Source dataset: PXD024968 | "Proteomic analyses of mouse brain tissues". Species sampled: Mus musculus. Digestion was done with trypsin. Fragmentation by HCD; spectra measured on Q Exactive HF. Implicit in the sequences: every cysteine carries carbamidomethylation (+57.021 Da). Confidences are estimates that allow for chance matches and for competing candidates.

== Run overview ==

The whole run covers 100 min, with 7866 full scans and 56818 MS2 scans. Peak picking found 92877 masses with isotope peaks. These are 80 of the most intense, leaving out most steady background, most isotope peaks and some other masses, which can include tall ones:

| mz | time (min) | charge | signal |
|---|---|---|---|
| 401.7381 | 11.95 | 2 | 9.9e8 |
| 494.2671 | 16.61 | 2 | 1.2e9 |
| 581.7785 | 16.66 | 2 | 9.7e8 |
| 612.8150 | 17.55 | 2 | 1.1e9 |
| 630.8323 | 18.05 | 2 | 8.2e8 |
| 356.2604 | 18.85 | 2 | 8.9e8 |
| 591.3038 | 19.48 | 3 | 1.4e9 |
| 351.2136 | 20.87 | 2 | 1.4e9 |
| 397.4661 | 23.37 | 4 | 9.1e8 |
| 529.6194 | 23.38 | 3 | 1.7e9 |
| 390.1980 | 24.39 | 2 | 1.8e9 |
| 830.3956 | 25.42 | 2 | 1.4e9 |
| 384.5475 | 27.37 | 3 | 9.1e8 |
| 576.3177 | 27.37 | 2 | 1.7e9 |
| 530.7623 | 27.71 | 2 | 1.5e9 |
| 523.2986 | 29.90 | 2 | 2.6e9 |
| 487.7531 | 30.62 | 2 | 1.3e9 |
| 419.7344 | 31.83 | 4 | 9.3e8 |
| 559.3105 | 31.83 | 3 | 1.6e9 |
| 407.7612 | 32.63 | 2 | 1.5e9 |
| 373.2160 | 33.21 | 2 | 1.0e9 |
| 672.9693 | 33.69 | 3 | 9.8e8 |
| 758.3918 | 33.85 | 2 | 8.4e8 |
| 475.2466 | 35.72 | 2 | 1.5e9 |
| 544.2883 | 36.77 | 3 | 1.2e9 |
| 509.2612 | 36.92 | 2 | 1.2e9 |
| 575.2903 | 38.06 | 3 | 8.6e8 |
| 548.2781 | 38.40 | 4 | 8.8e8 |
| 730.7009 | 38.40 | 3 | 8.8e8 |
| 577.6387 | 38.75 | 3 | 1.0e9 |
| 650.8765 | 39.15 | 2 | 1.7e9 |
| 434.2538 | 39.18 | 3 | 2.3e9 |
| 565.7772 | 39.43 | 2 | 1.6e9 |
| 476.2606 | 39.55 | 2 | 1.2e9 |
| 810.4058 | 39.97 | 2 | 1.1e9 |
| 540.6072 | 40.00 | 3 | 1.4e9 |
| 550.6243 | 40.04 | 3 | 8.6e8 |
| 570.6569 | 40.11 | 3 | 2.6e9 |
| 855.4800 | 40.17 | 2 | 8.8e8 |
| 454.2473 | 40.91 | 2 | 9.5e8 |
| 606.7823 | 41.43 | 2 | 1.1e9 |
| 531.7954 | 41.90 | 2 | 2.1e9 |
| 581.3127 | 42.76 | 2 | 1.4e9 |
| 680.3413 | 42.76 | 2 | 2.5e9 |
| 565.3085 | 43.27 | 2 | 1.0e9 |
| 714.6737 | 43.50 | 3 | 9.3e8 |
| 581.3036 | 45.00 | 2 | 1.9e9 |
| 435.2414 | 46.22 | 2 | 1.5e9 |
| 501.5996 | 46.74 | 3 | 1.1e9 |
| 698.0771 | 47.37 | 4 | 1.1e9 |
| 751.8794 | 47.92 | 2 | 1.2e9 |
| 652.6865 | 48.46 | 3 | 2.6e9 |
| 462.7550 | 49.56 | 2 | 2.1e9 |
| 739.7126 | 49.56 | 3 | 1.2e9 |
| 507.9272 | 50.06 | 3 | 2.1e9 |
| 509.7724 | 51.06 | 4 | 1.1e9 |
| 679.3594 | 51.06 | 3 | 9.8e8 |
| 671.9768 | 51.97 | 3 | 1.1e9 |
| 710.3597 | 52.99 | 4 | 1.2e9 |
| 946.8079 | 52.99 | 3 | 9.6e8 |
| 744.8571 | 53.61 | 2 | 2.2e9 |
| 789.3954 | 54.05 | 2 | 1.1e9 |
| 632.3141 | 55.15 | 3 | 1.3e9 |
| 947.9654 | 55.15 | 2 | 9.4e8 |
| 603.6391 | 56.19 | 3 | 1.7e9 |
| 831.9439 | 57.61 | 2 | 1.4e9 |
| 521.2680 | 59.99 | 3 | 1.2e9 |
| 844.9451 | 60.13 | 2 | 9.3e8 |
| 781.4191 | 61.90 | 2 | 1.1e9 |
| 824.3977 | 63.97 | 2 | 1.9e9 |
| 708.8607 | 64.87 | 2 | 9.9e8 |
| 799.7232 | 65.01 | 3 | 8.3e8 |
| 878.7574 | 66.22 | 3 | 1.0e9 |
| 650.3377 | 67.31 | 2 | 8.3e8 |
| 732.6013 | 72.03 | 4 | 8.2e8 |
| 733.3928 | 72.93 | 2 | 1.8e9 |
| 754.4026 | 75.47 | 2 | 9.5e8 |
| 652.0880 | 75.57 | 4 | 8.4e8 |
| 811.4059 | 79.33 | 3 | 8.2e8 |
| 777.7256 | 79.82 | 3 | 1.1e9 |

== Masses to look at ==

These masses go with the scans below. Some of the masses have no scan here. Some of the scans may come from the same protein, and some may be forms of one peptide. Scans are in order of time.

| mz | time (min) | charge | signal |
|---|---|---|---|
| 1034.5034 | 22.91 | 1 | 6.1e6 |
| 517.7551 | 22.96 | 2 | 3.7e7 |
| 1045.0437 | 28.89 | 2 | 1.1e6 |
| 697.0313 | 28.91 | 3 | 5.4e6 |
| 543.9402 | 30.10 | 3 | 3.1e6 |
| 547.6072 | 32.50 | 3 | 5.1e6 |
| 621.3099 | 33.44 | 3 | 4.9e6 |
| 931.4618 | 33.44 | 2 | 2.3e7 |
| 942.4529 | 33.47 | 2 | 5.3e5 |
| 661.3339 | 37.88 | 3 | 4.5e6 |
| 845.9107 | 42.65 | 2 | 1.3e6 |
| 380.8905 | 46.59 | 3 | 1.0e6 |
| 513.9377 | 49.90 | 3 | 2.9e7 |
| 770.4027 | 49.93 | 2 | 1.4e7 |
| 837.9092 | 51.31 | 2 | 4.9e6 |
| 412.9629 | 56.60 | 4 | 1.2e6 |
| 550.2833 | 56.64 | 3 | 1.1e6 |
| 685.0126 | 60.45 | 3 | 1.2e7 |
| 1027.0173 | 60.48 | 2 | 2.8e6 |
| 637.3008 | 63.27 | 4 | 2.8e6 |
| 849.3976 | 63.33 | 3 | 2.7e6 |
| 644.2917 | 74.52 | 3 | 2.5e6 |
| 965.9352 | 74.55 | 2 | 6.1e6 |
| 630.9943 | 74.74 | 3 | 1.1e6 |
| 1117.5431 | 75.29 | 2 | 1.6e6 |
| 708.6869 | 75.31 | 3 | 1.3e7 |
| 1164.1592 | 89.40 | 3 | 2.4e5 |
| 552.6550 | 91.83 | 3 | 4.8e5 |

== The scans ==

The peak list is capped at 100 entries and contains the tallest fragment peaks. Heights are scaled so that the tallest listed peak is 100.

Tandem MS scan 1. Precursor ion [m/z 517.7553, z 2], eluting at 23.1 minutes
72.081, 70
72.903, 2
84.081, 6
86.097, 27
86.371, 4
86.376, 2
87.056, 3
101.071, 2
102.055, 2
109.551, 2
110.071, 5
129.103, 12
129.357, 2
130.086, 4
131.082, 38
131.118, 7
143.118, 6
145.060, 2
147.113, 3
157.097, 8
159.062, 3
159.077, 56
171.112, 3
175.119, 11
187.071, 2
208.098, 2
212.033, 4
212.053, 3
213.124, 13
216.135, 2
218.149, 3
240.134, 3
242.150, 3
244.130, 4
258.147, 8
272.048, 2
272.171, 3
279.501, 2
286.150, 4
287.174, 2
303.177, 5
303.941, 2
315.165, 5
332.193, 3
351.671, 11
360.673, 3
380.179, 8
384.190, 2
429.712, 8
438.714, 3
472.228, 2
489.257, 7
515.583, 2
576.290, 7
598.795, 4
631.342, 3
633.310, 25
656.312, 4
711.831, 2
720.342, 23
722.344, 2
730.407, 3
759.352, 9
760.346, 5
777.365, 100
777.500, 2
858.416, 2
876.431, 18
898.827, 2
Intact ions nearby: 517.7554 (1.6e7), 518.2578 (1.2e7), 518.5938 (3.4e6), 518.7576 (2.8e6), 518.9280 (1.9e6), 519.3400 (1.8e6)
Putative IDs:
#1 SAVGSGSWQR: 99%
From: Myomesin 2 (Myom2, Q14BI5)
Ion assignments: immonium V 72.081, immonium Q 101.071, internal VG-CO 129.103, a2 131.082, internal AV-CO 143.118, internal GS 145.060, internal VG 157.097, b2 159.077, internal AV 171.112, y1 175.119, b3-H2O 240.134, internal VGS 244.130, b3 258.147, y2-NH3 286.150, a4 287.174, y2 303.177, b4 315.165, y6-H2O^2+ 351.671, y6^2+ 360.673, y7-H2O^2+ 380.179, b5-H2O 384.190, y8-H2O^2+ 429.712, y3-NH3 472.228, y3 489.257, y4 576.290, y5 633.310, y6 720.342, y7-H2O 759.352, y7 777.365, y8-H2O 858.416, y8 876.431

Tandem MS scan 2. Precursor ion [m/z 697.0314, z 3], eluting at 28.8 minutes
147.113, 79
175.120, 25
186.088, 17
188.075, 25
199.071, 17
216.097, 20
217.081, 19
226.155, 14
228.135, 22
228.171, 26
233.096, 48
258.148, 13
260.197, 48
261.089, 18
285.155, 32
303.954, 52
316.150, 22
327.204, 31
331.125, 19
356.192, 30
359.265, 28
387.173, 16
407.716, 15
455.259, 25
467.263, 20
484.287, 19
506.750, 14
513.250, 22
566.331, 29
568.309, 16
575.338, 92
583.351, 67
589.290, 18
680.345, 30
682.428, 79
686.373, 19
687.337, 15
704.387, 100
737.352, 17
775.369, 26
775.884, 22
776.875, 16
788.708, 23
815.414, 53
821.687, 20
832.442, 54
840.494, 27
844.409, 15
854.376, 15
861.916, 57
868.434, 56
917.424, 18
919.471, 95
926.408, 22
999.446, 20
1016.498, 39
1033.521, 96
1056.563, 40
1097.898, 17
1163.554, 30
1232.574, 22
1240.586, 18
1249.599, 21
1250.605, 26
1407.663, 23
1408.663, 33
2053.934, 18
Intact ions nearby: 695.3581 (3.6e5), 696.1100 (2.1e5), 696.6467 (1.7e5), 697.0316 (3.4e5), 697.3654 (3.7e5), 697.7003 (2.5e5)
Putative IDs:
#1 VKAVNAVGTSENSQESEVIK: 99%
From: Myomesin 2 (Myom2, Q14BI5)
Ion assignments: y1 147.113, internal NA 186.088, internal SE-H2O 199.071, internal SQ 216.097, internal SE 217.081, internal AVG 228.135, b2 228.171, y2 260.197, internal AVN 285.155, internal SEV 316.150, internal SEN 331.125, internal AVNA 356.192, y3 359.265, y7-H2O^2+ 407.716, b10-H2O^2+ 455.259, b6-NH3 566.331, y5 575.338, b6 583.351, b7 682.428, y6-H2O 686.373, y6 704.387, y7-NH3 815.414, y7 832.442, b9 840.494, y8 919.471, y9-NH3 1016.498, y9 1033.521, b11 1056.563, y11-NH3 1232.574, y11 1249.599, y11 M+1 1250.605, y13 1407.663, y13 M+1 1408.663

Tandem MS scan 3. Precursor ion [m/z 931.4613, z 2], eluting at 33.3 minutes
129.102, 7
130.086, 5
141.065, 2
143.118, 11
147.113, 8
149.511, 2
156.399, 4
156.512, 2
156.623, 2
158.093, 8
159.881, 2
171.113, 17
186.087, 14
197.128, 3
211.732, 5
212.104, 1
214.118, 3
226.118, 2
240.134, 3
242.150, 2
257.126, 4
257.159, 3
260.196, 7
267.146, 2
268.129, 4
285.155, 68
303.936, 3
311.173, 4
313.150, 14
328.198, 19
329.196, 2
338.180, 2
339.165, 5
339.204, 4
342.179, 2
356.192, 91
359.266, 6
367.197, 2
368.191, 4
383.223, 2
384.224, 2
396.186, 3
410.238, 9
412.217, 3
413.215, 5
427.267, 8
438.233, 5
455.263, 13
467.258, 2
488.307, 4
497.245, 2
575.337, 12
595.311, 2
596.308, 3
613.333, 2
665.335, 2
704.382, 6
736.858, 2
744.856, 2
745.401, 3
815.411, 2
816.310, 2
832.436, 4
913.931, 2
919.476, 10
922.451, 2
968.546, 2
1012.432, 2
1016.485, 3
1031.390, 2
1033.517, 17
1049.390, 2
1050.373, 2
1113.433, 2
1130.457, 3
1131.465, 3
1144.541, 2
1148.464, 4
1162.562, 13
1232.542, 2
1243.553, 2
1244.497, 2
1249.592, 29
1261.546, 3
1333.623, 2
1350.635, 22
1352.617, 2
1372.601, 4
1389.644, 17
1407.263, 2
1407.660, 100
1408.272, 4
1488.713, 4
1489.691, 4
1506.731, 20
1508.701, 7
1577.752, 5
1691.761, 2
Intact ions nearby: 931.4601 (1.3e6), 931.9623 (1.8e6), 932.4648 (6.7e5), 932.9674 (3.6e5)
Relative to scan 2, this peptide measures about 227.16 Da lighter. The peaks in common include that scan's y3, y5, y6, y7, y8, y9, y11 and y13. Shifted by that mass: that scan's b6 to 356.192 (b4 here), b7 to 455.263 (b5 here), b9 to 613.333 (b7 here).
Putative IDs:
#1 AVNAVGTSENSQESEVIK: 99%
From: Myomesin 2 (Myom2, Q14BI5)
Ion assignments: y1-H2O 129.102, y1-NH3 130.086, a2 143.118, y1 147.113, internal NA-CO 158.093, b2 171.113, internal NA 186.087, internal VN 214.118, a3 257.159, y2 260.196, b3-H2O 267.146, b3-NH3 268.129, b3 285.155, a4 328.198, b4-H2O 338.180, b4-NH3 339.165, internal NAVG 342.179, b4 356.192, y3 359.266, internal VNAV 384.224, a5 427.267, b5-NH3 438.233, b5 455.263, y4 488.307, y5 575.337, b7-NH3 596.308, b7 613.333, y6 704.382, y14-H2O^2+ 744.856, y7-NH3 815.411, y7 832.436, y8 919.476, p-H2O^2+ 922.451, y9-NH3 1016.485, y9 1033.517, y10-H2O 1144.541, y10 1162.562, y11 1249.592, y12-NH3 1333.623, y12 1350.635, y13-H2O 1389.644, y13 1407.660, y14-H2O 1488.713, y14-NH3 1489.691, y14 1506.731, y15 1577.752

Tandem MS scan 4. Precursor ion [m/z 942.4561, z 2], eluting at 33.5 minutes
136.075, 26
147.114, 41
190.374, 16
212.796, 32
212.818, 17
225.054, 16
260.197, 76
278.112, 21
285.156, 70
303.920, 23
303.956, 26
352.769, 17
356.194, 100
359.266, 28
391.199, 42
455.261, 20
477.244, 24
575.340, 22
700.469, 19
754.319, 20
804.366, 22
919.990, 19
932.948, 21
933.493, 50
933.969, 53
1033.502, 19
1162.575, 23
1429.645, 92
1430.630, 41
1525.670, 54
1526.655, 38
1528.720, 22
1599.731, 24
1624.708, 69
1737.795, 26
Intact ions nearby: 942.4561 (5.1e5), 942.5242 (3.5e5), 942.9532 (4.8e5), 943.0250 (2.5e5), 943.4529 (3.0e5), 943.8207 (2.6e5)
Putative IDs:
#1 AVNAVGTSENSQESEVIK and a sodium ion in place of a proton (+21.982 Da), position not fixed by the fragments: 40%
From: Myomesin 2 (Myom2, Q14BI5), if the peptide is right
Ion assignments: y1 147.114, y2 260.197, b3 285.156, b4 356.194, y3 359.266, b5 455.261, y5 575.340, y13 1429.645, y14 1528.720, b16 1624.708, b17 1737.795

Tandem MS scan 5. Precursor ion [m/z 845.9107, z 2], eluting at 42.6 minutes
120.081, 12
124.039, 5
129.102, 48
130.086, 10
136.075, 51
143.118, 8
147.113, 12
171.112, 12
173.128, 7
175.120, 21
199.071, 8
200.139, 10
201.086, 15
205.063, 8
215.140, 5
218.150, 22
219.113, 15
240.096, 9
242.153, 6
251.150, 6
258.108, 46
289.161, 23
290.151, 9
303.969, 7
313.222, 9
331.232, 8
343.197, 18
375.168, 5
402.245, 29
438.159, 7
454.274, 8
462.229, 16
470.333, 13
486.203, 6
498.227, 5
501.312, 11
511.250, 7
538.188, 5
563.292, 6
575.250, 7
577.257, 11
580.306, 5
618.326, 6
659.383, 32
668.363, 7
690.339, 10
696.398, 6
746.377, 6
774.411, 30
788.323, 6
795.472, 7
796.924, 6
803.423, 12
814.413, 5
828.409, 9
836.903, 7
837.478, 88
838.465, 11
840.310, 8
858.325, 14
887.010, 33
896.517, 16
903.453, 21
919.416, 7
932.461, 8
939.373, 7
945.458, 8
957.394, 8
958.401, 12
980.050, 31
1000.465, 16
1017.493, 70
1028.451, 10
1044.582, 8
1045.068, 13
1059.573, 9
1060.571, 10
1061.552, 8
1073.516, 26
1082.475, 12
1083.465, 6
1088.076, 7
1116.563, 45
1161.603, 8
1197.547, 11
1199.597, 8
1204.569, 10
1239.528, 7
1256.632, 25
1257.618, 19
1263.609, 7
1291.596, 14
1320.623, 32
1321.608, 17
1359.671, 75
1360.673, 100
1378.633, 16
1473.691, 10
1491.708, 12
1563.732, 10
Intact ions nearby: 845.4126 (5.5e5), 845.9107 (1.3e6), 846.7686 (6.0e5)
Putative IDs:
#1 AEGLGM(+15.99)VNEDGTVINR: 99%
From: Ryanodine receptor 1 (Ryr1, E9PZQ0)
Ion assignments: y1 175.120, b2 201.086, b3-H2O 240.096, b3 258.108, y2 289.161, internal GLGM(+15.99) 375.168, y3 402.245, y4 501.312, b6-CH4SO 511.250, b6 575.250, y6 659.383, y7 774.411, p-H2O^2+ 836.903, y8 903.453, y9-NH3 1000.465, y9 1017.493, y10 1116.563, y11-CH4SO 1199.597, y11 1263.609, y12 1320.623, y14-NH3 1473.691
Likely co-fragmented peptide: KALSSMGANYSSYLAK/2 at m/z 845.93, with y1 147.113, b2 200.139, y2 218.150, b3 313.222, y3 331.232, b6 618.326, y6 668.363, y11 1204.569, y12 1291.596, y13 1378.633, y14 1491.708

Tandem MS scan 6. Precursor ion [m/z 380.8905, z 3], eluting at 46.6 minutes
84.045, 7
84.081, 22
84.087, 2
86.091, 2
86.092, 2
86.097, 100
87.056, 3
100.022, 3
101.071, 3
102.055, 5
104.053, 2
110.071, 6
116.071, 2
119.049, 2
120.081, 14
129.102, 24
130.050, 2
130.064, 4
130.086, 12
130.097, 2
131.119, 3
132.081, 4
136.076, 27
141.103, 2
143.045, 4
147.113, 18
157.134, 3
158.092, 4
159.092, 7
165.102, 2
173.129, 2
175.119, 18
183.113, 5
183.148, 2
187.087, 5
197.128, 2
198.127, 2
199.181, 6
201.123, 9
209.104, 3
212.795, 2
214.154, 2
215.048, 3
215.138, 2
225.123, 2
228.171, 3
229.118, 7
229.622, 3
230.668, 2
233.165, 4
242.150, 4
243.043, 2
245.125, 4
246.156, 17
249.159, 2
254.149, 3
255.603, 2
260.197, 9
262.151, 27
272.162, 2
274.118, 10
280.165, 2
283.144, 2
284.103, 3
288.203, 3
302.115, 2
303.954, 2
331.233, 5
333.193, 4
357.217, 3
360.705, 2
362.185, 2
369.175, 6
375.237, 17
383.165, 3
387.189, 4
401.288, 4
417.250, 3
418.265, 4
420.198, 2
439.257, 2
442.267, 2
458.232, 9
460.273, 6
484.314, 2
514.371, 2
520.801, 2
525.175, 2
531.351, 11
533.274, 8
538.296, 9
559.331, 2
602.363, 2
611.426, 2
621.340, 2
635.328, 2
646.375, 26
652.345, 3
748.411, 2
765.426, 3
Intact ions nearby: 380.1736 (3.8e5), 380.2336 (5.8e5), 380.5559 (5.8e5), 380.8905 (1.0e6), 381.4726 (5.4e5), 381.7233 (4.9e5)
Putative IDs:
#1 VKFLNYLSR with an M+1 precursor: 99%
From: Ryanodine receptor 1 (Ryr1, E9PZQ0)
Ion assignments: immonium K-NH3 84.081, immonium L/I 86.097, immonium N 87.056, immonium F 120.081, immonium Y 136.076, y1-NH3 158.092, y1 175.119, b2 228.171, y2-NH3 245.125, y2 262.151, b3 375.237, y8^2+ 520.801, y4 538.296, b5 602.363, y5 652.345, b6-NH3 748.411, b6 765.426

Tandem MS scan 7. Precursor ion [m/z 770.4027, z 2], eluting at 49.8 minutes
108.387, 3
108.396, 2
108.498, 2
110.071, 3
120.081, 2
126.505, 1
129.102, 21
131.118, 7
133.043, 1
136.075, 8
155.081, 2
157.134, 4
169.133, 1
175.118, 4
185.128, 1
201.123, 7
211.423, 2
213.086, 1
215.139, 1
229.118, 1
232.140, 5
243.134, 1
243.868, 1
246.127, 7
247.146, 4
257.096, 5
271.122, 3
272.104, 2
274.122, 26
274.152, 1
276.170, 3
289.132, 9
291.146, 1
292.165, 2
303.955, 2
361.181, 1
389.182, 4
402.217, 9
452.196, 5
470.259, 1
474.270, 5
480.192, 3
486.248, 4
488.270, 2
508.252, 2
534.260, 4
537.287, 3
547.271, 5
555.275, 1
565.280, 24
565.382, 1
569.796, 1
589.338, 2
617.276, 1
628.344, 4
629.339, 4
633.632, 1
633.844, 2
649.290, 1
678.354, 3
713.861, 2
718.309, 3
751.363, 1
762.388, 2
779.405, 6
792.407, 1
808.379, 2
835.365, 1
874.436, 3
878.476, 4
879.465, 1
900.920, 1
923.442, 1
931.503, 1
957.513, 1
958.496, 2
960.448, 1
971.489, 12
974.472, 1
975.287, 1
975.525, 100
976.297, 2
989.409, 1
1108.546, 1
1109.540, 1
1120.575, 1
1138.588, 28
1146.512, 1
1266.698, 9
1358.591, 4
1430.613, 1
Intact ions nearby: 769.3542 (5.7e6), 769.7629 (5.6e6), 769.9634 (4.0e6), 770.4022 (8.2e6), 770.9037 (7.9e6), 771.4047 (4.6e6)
Putative IDs:
#1 ICKYPVTGLFEGR: 99%
From: Myomesin 2 (Myom2, Q14BI5)
Ion assignments: immonium F 120.081, immonium C(cam) 133.043, immonium Y 136.075, y1 175.118, internal VT 201.123, y2 232.140, a2 246.127, b2 274.122, internal CK 289.132, internal KY 292.165, y3 361.181, b3 402.217, internal CKY 452.196, y9^2+ 488.270, y4 508.252, a4 537.287, b4-H2O 547.271, b4 565.280, y10^2+ 569.796, y11^2+ 633.844, y6 678.354, y12^2+ 713.861, y7 779.405, y8 878.476, y9-H2O 957.513, y9-NH3 958.496, y9 975.525, y10-H2O 1120.575, y10 1138.588

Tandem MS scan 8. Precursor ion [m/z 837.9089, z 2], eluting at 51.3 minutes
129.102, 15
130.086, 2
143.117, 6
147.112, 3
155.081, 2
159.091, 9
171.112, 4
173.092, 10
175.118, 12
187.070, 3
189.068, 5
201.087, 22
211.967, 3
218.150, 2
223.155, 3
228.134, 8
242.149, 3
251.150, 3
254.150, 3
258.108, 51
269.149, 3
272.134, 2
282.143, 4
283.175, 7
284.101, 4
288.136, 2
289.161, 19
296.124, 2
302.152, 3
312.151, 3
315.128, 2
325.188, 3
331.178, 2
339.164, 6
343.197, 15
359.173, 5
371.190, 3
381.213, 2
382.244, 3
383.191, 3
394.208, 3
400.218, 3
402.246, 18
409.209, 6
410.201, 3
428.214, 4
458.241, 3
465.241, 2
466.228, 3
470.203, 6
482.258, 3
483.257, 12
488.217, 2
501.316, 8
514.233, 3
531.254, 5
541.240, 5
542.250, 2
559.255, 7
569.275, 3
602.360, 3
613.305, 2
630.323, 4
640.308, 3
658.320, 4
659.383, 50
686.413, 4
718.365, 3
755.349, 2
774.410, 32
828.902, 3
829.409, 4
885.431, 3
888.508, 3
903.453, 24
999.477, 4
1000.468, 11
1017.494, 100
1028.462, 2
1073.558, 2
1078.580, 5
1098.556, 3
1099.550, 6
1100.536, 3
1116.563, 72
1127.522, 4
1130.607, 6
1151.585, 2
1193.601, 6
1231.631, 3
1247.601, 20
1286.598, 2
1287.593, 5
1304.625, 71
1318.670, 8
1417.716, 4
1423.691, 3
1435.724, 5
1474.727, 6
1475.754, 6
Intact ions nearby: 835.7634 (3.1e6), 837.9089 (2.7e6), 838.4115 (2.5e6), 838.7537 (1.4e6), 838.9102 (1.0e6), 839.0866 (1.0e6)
Relative to scan 5, this peptide measures about 16.00 Da lighter. Shared peaks include that scan's y2, y3, y4, y6, y7, y8, y9 and y10. Moved by the same mass: scan 5's b6 to 559.255, y11 to 1247.601, y12 to 1304.625.
Putative IDs:
#1 AEGLGMVNEDGTVINR: 99%
From: Ryanodine receptor 1 (Ryr1, E9PZQ0)
Ion assignments: internal GL-CO 143.117, internal GL 171.112, a2 173.092, y1 175.118, internal EG 187.070, internal GM 189.068, b2 201.087, internal IN 228.134, b3 258.108, y2-NH3 272.134, internal GMV 288.136, y2 289.161, internal LGM 302.152, a4 343.197, internal GLGM 359.173, b4 371.190, a5 400.218, y3 402.246, b5-H2O 410.201, b5 428.214, y4 501.316, b6-H2O 541.240, b6 559.255, y5 602.360, a7 630.323, b7-H2O 640.308, b7 658.320, y6 659.383, y7 774.410, p-H2O^2+ 828.902, p-H2O^2+ M+1 829.409, y8 903.453, y9-H2O 999.477, y9-NH3 1000.468, y9 1017.494, y10-H2O 1098.556, y10 1116.563, y11 1247.601, y12-NH3 1287.593, y12 1304.625, y13 1417.716, y14 1474.727

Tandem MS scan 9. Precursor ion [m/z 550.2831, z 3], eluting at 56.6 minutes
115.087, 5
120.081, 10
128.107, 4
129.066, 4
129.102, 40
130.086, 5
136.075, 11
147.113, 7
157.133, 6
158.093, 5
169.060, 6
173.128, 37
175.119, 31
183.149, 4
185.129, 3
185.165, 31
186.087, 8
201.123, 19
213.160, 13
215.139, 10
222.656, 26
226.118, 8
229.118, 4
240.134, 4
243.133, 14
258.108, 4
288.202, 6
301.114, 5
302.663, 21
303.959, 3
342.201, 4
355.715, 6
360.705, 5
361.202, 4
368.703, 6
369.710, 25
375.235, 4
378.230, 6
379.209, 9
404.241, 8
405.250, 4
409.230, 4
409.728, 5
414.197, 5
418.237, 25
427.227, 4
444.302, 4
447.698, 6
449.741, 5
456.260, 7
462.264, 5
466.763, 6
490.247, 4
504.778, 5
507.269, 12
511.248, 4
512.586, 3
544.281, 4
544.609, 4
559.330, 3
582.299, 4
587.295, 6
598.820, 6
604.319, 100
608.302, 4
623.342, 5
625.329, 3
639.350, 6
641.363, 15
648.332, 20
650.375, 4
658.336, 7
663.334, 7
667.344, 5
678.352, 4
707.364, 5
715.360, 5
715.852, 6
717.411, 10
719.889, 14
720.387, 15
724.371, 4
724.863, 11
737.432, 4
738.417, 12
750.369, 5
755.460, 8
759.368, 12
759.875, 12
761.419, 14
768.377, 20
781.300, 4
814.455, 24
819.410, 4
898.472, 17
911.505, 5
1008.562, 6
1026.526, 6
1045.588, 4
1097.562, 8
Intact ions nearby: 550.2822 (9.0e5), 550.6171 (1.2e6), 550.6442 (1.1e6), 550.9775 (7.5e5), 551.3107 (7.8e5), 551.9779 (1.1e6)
Putative IDs:
#1 ISDAVAALDPVDLRR with a calcium ion in place of two protons (+37.947 Da) (unlocalised): 90%
From: Myomesin 2 (Myom2, Q14BI5)
Ion assignments: y1-NH3 158.093, a2 173.128, y1 175.119, b2 201.123, y3^2+ 222.656, y6^2+ 378.230, y3 444.302, y14^3+ 512.586, p-H2O^3+ 544.281, p-NH3^3+ 544.609, y4 559.330, y10^2+ 582.299, y12-H2O^2+ 658.336, y12^2+ 667.344, y13-H2O^2+ 715.852, y13^2+ 724.863, y6-NH3 738.417, y14-H2O^2+ 759.368, y14-H2O^2+ M+1 759.875, y14^2+ 768.377

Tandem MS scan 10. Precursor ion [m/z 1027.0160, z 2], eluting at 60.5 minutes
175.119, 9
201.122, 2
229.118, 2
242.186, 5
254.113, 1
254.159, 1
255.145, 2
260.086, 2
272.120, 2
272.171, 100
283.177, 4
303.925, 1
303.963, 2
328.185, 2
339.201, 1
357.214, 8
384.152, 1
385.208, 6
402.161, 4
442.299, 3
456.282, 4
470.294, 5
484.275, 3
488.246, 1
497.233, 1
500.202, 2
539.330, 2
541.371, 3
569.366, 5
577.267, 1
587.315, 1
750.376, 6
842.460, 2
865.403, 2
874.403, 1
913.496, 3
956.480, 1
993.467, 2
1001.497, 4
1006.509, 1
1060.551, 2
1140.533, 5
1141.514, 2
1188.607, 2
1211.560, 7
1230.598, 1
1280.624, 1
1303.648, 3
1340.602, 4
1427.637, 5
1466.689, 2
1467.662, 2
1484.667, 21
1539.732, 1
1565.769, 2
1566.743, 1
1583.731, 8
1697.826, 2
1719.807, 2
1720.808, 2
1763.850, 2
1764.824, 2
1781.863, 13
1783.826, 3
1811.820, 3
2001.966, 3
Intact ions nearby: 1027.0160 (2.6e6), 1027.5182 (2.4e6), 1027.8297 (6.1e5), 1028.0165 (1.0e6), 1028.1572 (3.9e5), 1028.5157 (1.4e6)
Putative IDs:
#1 LKDIVGSEAFQDYVTDPR: 99%
From: Ryanodine receptor 1 (Ryr1, E9PZQ0)
Ion assignments: y1 175.119, internal VT 201.122, internal DI 229.118, b2 242.186, y2-H2O 254.159, y2-NH3 255.145, y2 272.171, internal DIV 328.185, b3-H2O 339.201, b3 357.214, internal DIVG 385.208, a4 442.299, internal KDIV 456.282, b4 470.294, y4 488.246, a5 541.371, b5 569.366, y5 587.315, y6 750.376, b8 842.460, y7 865.403, b9 913.496, y8 993.467, b10 1060.551, y9 1140.533, b11 1188.607, y10 1211.560, b12 1303.648, y11 1340.602, y12 1427.637, b13 1466.689, y13-NH3 1467.662, y13 1484.667, b14 1565.769, y14 1583.731, b16-H2O 1763.850, b16-NH3 1764.824, b16 1781.863, y16 1811.820

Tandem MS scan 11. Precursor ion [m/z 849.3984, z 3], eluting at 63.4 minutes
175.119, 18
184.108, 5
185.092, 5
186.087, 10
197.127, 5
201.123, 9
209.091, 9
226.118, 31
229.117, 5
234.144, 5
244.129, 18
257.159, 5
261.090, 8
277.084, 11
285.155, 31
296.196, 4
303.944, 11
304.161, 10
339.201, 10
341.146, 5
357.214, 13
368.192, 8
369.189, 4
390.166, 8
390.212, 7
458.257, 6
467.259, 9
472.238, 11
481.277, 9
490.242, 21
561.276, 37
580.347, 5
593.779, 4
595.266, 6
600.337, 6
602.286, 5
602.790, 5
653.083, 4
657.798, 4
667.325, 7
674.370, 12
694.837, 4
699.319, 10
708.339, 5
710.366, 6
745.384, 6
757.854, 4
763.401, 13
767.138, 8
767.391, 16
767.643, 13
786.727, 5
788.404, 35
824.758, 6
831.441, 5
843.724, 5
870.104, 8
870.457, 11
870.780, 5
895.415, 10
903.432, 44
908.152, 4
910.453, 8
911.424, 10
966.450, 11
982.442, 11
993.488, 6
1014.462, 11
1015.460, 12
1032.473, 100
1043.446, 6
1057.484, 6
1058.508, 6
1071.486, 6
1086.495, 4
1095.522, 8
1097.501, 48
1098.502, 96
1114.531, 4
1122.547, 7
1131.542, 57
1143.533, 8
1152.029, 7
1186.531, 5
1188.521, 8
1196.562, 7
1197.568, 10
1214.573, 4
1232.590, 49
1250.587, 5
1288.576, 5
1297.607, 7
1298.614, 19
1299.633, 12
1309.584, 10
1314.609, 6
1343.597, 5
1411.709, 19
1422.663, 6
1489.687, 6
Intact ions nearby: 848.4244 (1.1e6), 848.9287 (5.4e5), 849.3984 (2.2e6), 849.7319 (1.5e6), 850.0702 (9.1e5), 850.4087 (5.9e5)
Putative IDs:
#1 DKLDKYFM(+15.99)EQTVEDNLAWER: 99%
From: Myomesin 2 (Myom2, Q14BI5)
Ion assignments: y1 175.119, internal TV 201.123, b2-H2O 226.118, internal LD 229.117, b2 244.129, internal M(+15.99)E 277.084, y2 304.161, b3-H2O 339.201, b3 357.214, b4 472.238, y3 490.242, y4 561.276, b9^2+ 593.779, b5 600.337, b10^2+ 657.798, y5 674.370, b11-H2O^2+ 699.319, b11^2+ 708.339, b6-H2O 745.384, b12^2+ 757.854, b6 763.401, y6 788.404, p-NH3^3+ 843.724, y7 903.432, b7 910.453, y8-H2O 1014.462, y8-NH3 1015.460, y8 1032.473, b8 1057.484, y17-H2O^2+ 1086.495, y9-NH3 1114.531, b9-CH4SO 1122.547, y9 1131.542, y18-NH3^2+ 1143.533, y18^2+ 1152.029, b9 1186.531, y10-H2O 1214.573, y10 1232.590, b10 1314.609, y11-NH3 1343.597, y12 1489.687
Likely co-fragmented peptide: NAVITVPAYFNDSQR/2 at m/z 847.93, with b2 186.087, b3 285.155, y3 390.212, y9 1097.501, y10 1196.562, y11 1297.607

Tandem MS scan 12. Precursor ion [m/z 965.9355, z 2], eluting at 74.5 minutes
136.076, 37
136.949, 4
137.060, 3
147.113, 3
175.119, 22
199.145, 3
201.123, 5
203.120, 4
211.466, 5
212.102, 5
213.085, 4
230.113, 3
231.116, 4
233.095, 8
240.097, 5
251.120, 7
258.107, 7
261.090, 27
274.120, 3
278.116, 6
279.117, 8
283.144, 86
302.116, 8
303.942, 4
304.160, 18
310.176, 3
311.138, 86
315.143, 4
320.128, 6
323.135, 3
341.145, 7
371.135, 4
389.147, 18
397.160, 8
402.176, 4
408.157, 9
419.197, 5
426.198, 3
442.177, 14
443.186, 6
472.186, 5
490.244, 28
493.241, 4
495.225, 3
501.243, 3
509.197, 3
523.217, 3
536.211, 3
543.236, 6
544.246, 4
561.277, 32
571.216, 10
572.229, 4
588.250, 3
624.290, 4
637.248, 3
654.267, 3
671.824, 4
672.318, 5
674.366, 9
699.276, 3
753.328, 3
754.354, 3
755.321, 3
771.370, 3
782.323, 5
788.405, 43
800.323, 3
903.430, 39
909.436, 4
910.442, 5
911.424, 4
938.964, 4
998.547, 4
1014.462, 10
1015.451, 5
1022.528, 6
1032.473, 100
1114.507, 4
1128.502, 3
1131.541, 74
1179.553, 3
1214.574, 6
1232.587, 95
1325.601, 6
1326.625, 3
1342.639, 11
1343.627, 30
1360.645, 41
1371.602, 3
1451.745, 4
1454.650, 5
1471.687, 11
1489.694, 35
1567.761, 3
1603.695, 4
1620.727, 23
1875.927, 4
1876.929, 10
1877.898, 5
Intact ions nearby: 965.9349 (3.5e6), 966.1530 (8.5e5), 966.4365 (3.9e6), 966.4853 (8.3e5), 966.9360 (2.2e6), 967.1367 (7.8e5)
Against scan 11, this peptide measures about 615.32 Da lighter. Recurring here: scan 11's y4, y5, y6, y7, y8, y9, y10 and y12. Moved by the same mass: scan 11's b8 to 442.177 (b3 here), b9 to 571.216 (b4 here), b10 to 699.276 (b5 here).
Putative IDs:
#1 YFMEQTVEDNLAWER: 99%
From: Myomesin 2 (Myom2, Q14BI5)
Ion assignments: immonium Y 136.076, y1 175.119, internal TV 201.123, internal QT-H2O 212.102, internal QT 230.113, internal ME-CO 233.095, internal EQ-H2O 240.097, internal FM-CO 251.120, internal EQ 258.107, internal ME 261.090, internal FM 279.117, a2 283.144, y2 304.160, b2 311.138, internal MEQ-H2O 371.135, internal MEQ 389.147, internal FME 408.157, b3 442.177, y3 490.244, y4-NH3 544.246, y4 561.277, b4 571.216, y11-H2O^2+ 671.824, y11-NH3^2+ 672.318, y5 674.366, b5 699.276, y6-NH3 771.370, b6-H2O 782.323, y6 788.405, b6 800.323, y7 903.430, y8-H2O 1014.462, y8-NH3 1015.451, y8 1032.473, y9-NH3 1114.507, y9 1131.541, y10-H2O 1214.574, y10 1232.587, y11-H2O 1342.639, y11-NH3 1343.627, y11 1360.645, y12-H2O 1471.687, y12 1489.694, y13-NH3 1603.695, y13 1620.727

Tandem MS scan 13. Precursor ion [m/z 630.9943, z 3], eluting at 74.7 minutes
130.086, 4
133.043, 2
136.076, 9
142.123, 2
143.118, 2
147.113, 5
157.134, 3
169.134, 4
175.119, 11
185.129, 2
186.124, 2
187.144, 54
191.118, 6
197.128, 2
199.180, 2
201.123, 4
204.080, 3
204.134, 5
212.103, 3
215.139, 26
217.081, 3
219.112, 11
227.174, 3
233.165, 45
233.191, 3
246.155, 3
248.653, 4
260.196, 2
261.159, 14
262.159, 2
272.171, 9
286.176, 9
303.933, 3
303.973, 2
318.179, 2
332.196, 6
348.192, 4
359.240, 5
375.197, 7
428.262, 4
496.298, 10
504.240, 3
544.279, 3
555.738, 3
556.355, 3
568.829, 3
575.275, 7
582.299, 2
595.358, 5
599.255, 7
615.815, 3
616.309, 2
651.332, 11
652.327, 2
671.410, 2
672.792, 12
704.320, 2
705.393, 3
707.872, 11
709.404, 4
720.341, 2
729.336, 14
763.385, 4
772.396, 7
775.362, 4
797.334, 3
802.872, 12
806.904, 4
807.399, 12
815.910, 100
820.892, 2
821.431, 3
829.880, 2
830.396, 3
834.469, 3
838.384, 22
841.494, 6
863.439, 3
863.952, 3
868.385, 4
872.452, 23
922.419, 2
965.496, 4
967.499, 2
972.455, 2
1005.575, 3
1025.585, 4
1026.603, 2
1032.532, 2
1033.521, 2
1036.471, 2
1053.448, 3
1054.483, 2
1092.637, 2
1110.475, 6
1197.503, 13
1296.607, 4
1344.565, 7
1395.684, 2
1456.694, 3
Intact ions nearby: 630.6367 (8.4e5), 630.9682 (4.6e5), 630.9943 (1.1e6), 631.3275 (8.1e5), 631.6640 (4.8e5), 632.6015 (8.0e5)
Putative IDs:
#1 FLSELAQLEENVHLAR and a sodium ion in place of a proton (+21.982 Da), position not fixed by the fragments: 90%
From: Myomesin 2 (Myom2, Q14BI5)
Ion assignments: internal LA-CO 157.134, y1 175.119, internal LA 185.129, internal LS 201.123, internal SE 217.081, a2 233.165, y2 246.155, y4^2+ 248.653, b2 261.159, b3 348.192, y3 359.240, y4 496.298, y14^3+ 544.279, y10^2+ 615.815, y11^2+ 651.332, y12^2+ 707.872, y6 709.404, y13-H2O^2+ 763.385, y13^2+ 772.396, y14-H2O^2+ 806.904, y14-NH3^2+ 807.399, y14^2+ 815.910, y7-NH3 821.431, y15-H2O^2+ 863.439, y15^2+ 872.452, y8-NH3 972.455, b11 1296.607, b12 1395.684

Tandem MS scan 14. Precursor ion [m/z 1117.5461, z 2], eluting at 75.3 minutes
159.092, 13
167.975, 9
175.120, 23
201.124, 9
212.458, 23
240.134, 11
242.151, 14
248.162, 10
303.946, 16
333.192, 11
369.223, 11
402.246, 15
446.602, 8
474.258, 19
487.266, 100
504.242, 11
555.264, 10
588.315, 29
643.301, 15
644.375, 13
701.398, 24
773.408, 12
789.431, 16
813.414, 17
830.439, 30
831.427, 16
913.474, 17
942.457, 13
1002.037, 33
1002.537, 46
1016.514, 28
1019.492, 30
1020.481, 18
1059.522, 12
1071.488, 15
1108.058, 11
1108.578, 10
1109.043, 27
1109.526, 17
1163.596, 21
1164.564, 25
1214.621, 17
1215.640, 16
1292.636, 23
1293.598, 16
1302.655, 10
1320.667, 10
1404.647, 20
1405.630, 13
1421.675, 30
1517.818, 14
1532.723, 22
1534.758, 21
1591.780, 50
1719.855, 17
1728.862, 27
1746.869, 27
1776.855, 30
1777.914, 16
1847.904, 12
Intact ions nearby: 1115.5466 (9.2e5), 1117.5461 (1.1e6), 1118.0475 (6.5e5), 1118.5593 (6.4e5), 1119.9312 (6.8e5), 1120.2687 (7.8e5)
Putative IDs:
#1 KEEAGGAGLEEFWGELEVQR: 90%
From: Ryanodine receptor 1 (Ryr1, E9PZQ0)
Ion assignments: immonium W 159.092, y1 175.120, b2-H2O 240.134, internal AGL 242.151, y3 402.246, b7 643.301, y5 644.375, y6 773.408, b9 813.414, y7 830.439, b10 942.457, y8 1016.514, b11 1071.488, p-NH3^2+ 1109.043, y9 1163.596, y10 1292.636, b13 1404.647, y11 1421.675, y12 1534.758, y13 1591.780, y15 1719.855, y16 1776.855, y17 1847.904

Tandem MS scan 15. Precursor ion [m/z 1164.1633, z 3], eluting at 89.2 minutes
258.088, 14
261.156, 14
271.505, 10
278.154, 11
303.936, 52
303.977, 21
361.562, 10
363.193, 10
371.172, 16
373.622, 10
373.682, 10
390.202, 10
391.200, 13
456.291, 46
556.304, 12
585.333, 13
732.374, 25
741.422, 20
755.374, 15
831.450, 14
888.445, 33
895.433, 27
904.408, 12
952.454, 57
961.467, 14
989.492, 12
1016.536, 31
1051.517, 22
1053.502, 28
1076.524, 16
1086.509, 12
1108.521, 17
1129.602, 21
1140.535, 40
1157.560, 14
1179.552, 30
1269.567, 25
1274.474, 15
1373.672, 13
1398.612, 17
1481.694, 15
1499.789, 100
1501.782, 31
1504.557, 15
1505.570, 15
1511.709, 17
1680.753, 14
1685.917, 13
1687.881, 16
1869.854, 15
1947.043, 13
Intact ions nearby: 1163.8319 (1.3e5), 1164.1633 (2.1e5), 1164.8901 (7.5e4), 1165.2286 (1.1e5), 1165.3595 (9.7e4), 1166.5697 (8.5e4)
Putative IDs:
#1 AGEEVEGDEDENMVYYFLEESTGYM(+15.99)EPALR with an M+2 precursor: 90%
From: Ryanodine receptor 1 (Ryr1, E9PZQ0)
Ion assignments: internal FLE 390.202, y4 456.291, y5 585.333, y6 732.374, y7 895.433, y8 952.454, y9 1053.502, y10 1140.535, y11 1269.567, b12 1274.474, y12 1398.612, b14 1504.557, b14 M+1 1505.570, y13 1511.709

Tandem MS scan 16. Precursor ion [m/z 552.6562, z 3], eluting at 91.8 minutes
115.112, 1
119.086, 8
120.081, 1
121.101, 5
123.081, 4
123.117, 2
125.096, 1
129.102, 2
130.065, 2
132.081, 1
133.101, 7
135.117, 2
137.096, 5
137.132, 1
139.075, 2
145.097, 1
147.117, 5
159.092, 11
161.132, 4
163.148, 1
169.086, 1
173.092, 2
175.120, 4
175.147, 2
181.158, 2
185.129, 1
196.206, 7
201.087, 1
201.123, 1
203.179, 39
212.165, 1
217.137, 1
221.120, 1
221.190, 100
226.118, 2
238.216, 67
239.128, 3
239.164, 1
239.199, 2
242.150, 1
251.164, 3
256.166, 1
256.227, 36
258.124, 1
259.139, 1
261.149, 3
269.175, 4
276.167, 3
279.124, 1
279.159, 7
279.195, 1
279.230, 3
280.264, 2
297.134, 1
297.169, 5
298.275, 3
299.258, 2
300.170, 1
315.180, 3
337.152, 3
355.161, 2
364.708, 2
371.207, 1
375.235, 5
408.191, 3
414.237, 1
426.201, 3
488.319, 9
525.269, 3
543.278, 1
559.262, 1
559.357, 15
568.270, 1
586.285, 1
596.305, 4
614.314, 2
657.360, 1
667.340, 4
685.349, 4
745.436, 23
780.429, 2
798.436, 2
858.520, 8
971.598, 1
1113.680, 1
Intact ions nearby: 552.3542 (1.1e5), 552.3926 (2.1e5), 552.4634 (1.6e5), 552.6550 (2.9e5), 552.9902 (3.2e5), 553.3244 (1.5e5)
Putative IDs:
#1 EAATAVAALLWALVTR: 99%
From: Ryanodine receptor 1 (Ryr1, E9PZQ0)
Ion assignments: immonium W 159.092, a2 173.092, y1 175.120, b2 201.087, internal AVA 242.150, internal AAL 256.166, y2-NH3 259.139, y2 276.167, b4-H2O 355.161, y6-NH3^2+ 364.708, internal LWA 371.207, y3 375.235, b5-H2O 426.201, y4 488.319, b6-H2O 525.269, b6 543.278, y5 559.357, b7-H2O 596.305, b7 614.314, a8 657.360, b8-H2O 667.340, b8 685.349, y6 745.436, b9-H2O 780.429, b9 798.436, y7 858.520, y8 971.598, y10 1113.680

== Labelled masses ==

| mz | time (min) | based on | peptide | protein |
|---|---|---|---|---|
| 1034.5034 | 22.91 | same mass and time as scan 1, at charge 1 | SAVGSGSWQR | Myom2 |
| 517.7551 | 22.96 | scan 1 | SAVGSGSWQR | Myom2 |
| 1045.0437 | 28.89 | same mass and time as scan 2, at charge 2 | VKAVNAVGTSENSQESEVIK | Myom2 |
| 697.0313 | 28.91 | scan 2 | VKAVNAVGTSENSQESEVIK | Myom2 |
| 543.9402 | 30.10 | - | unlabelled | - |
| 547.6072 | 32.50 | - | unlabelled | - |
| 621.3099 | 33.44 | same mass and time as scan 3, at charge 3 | AVNAVGTSENSQESEVIK | Myom2 |
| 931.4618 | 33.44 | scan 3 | AVNAVGTSENSQESEVIK | Myom2 |
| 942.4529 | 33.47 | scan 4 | AVNAVGTSENSQESEVIK plus a sodium ion in place of a proton (+21.982 Da), site not determined (only a guess) | Myom2, if the peptide is right |
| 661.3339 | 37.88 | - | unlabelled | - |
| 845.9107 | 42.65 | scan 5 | AEGLGM(+15.99)VNEDGTVINR | Ryr1 |
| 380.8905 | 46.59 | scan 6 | VKFLNYLSR with an M+1 precursor | Ryr1 |
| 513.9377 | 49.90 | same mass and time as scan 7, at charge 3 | ICKYPVTGLFEGR | Myom2 |
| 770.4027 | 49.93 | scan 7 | ICKYPVTGLFEGR | Myom2 |
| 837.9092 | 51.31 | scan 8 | AEGLGMVNEDGTVINR | Ryr1 |
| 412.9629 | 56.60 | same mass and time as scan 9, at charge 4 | ISDAVAALDPVDLRR + a calcium ion in place of two protons (+37.947 Da) (site open) | Myom2 |
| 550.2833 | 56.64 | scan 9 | ISDAVAALDPVDLRR with a calcium ion in place of two protons (+37.947 Da) (unlocalised) | Myom2 |
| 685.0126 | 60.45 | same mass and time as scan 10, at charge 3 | LKDIVGSEAFQDYVTDPR | Ryr1 |
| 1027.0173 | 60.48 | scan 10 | LKDIVGSEAFQDYVTDPR | Ryr1 |
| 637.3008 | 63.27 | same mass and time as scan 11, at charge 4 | DKLDKYFM(+15.99)EQTVEDNLAWER | Myom2 |
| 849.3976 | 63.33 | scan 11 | DKLDKYFM(+15.99)EQTVEDNLAWER | Myom2 |
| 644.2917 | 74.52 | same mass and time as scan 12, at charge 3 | YFMEQTVEDNLAWER | Myom2 |
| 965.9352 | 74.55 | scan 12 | YFMEQTVEDNLAWER | Myom2 |
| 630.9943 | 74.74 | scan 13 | FLSELAQLEENVHLAR with a sodium ion in place of a proton (+21.982 Da); the site is not settled | Myom2 |
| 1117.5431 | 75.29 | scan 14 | KEEAGGAGLEEFWGELEVQR | Ryr1 |
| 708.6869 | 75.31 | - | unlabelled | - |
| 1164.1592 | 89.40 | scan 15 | AGEEVEGDEDENMVYYFLEESTGYM(+15.99)EPALR with an M+2 precursor | Ryr1 |
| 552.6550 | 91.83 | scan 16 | EAATAVAALLWALVTR | Ryr1 |

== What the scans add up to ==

- Scans 1, 2, 3, 7, 9, 11, 12 and 13: 8 peptides of Myomesin 2 (Myom2, Q14BI5). These scans cover residues 104-119, 124-143, 439-451, 471-485, 549-558 and 684-703 of its 1463 residues. Scan 4 may belong here too.
- Scans 5, 6, 8, 10, 14, 15 and 16: 6 peptides of Ryanodine receptor 1 (Ryr1, E9PZQ0). These scans cover residues 3856-3871, 4071-4088, 4324-4339, 4527-4555 and 4613-4642 of its 5035 residues.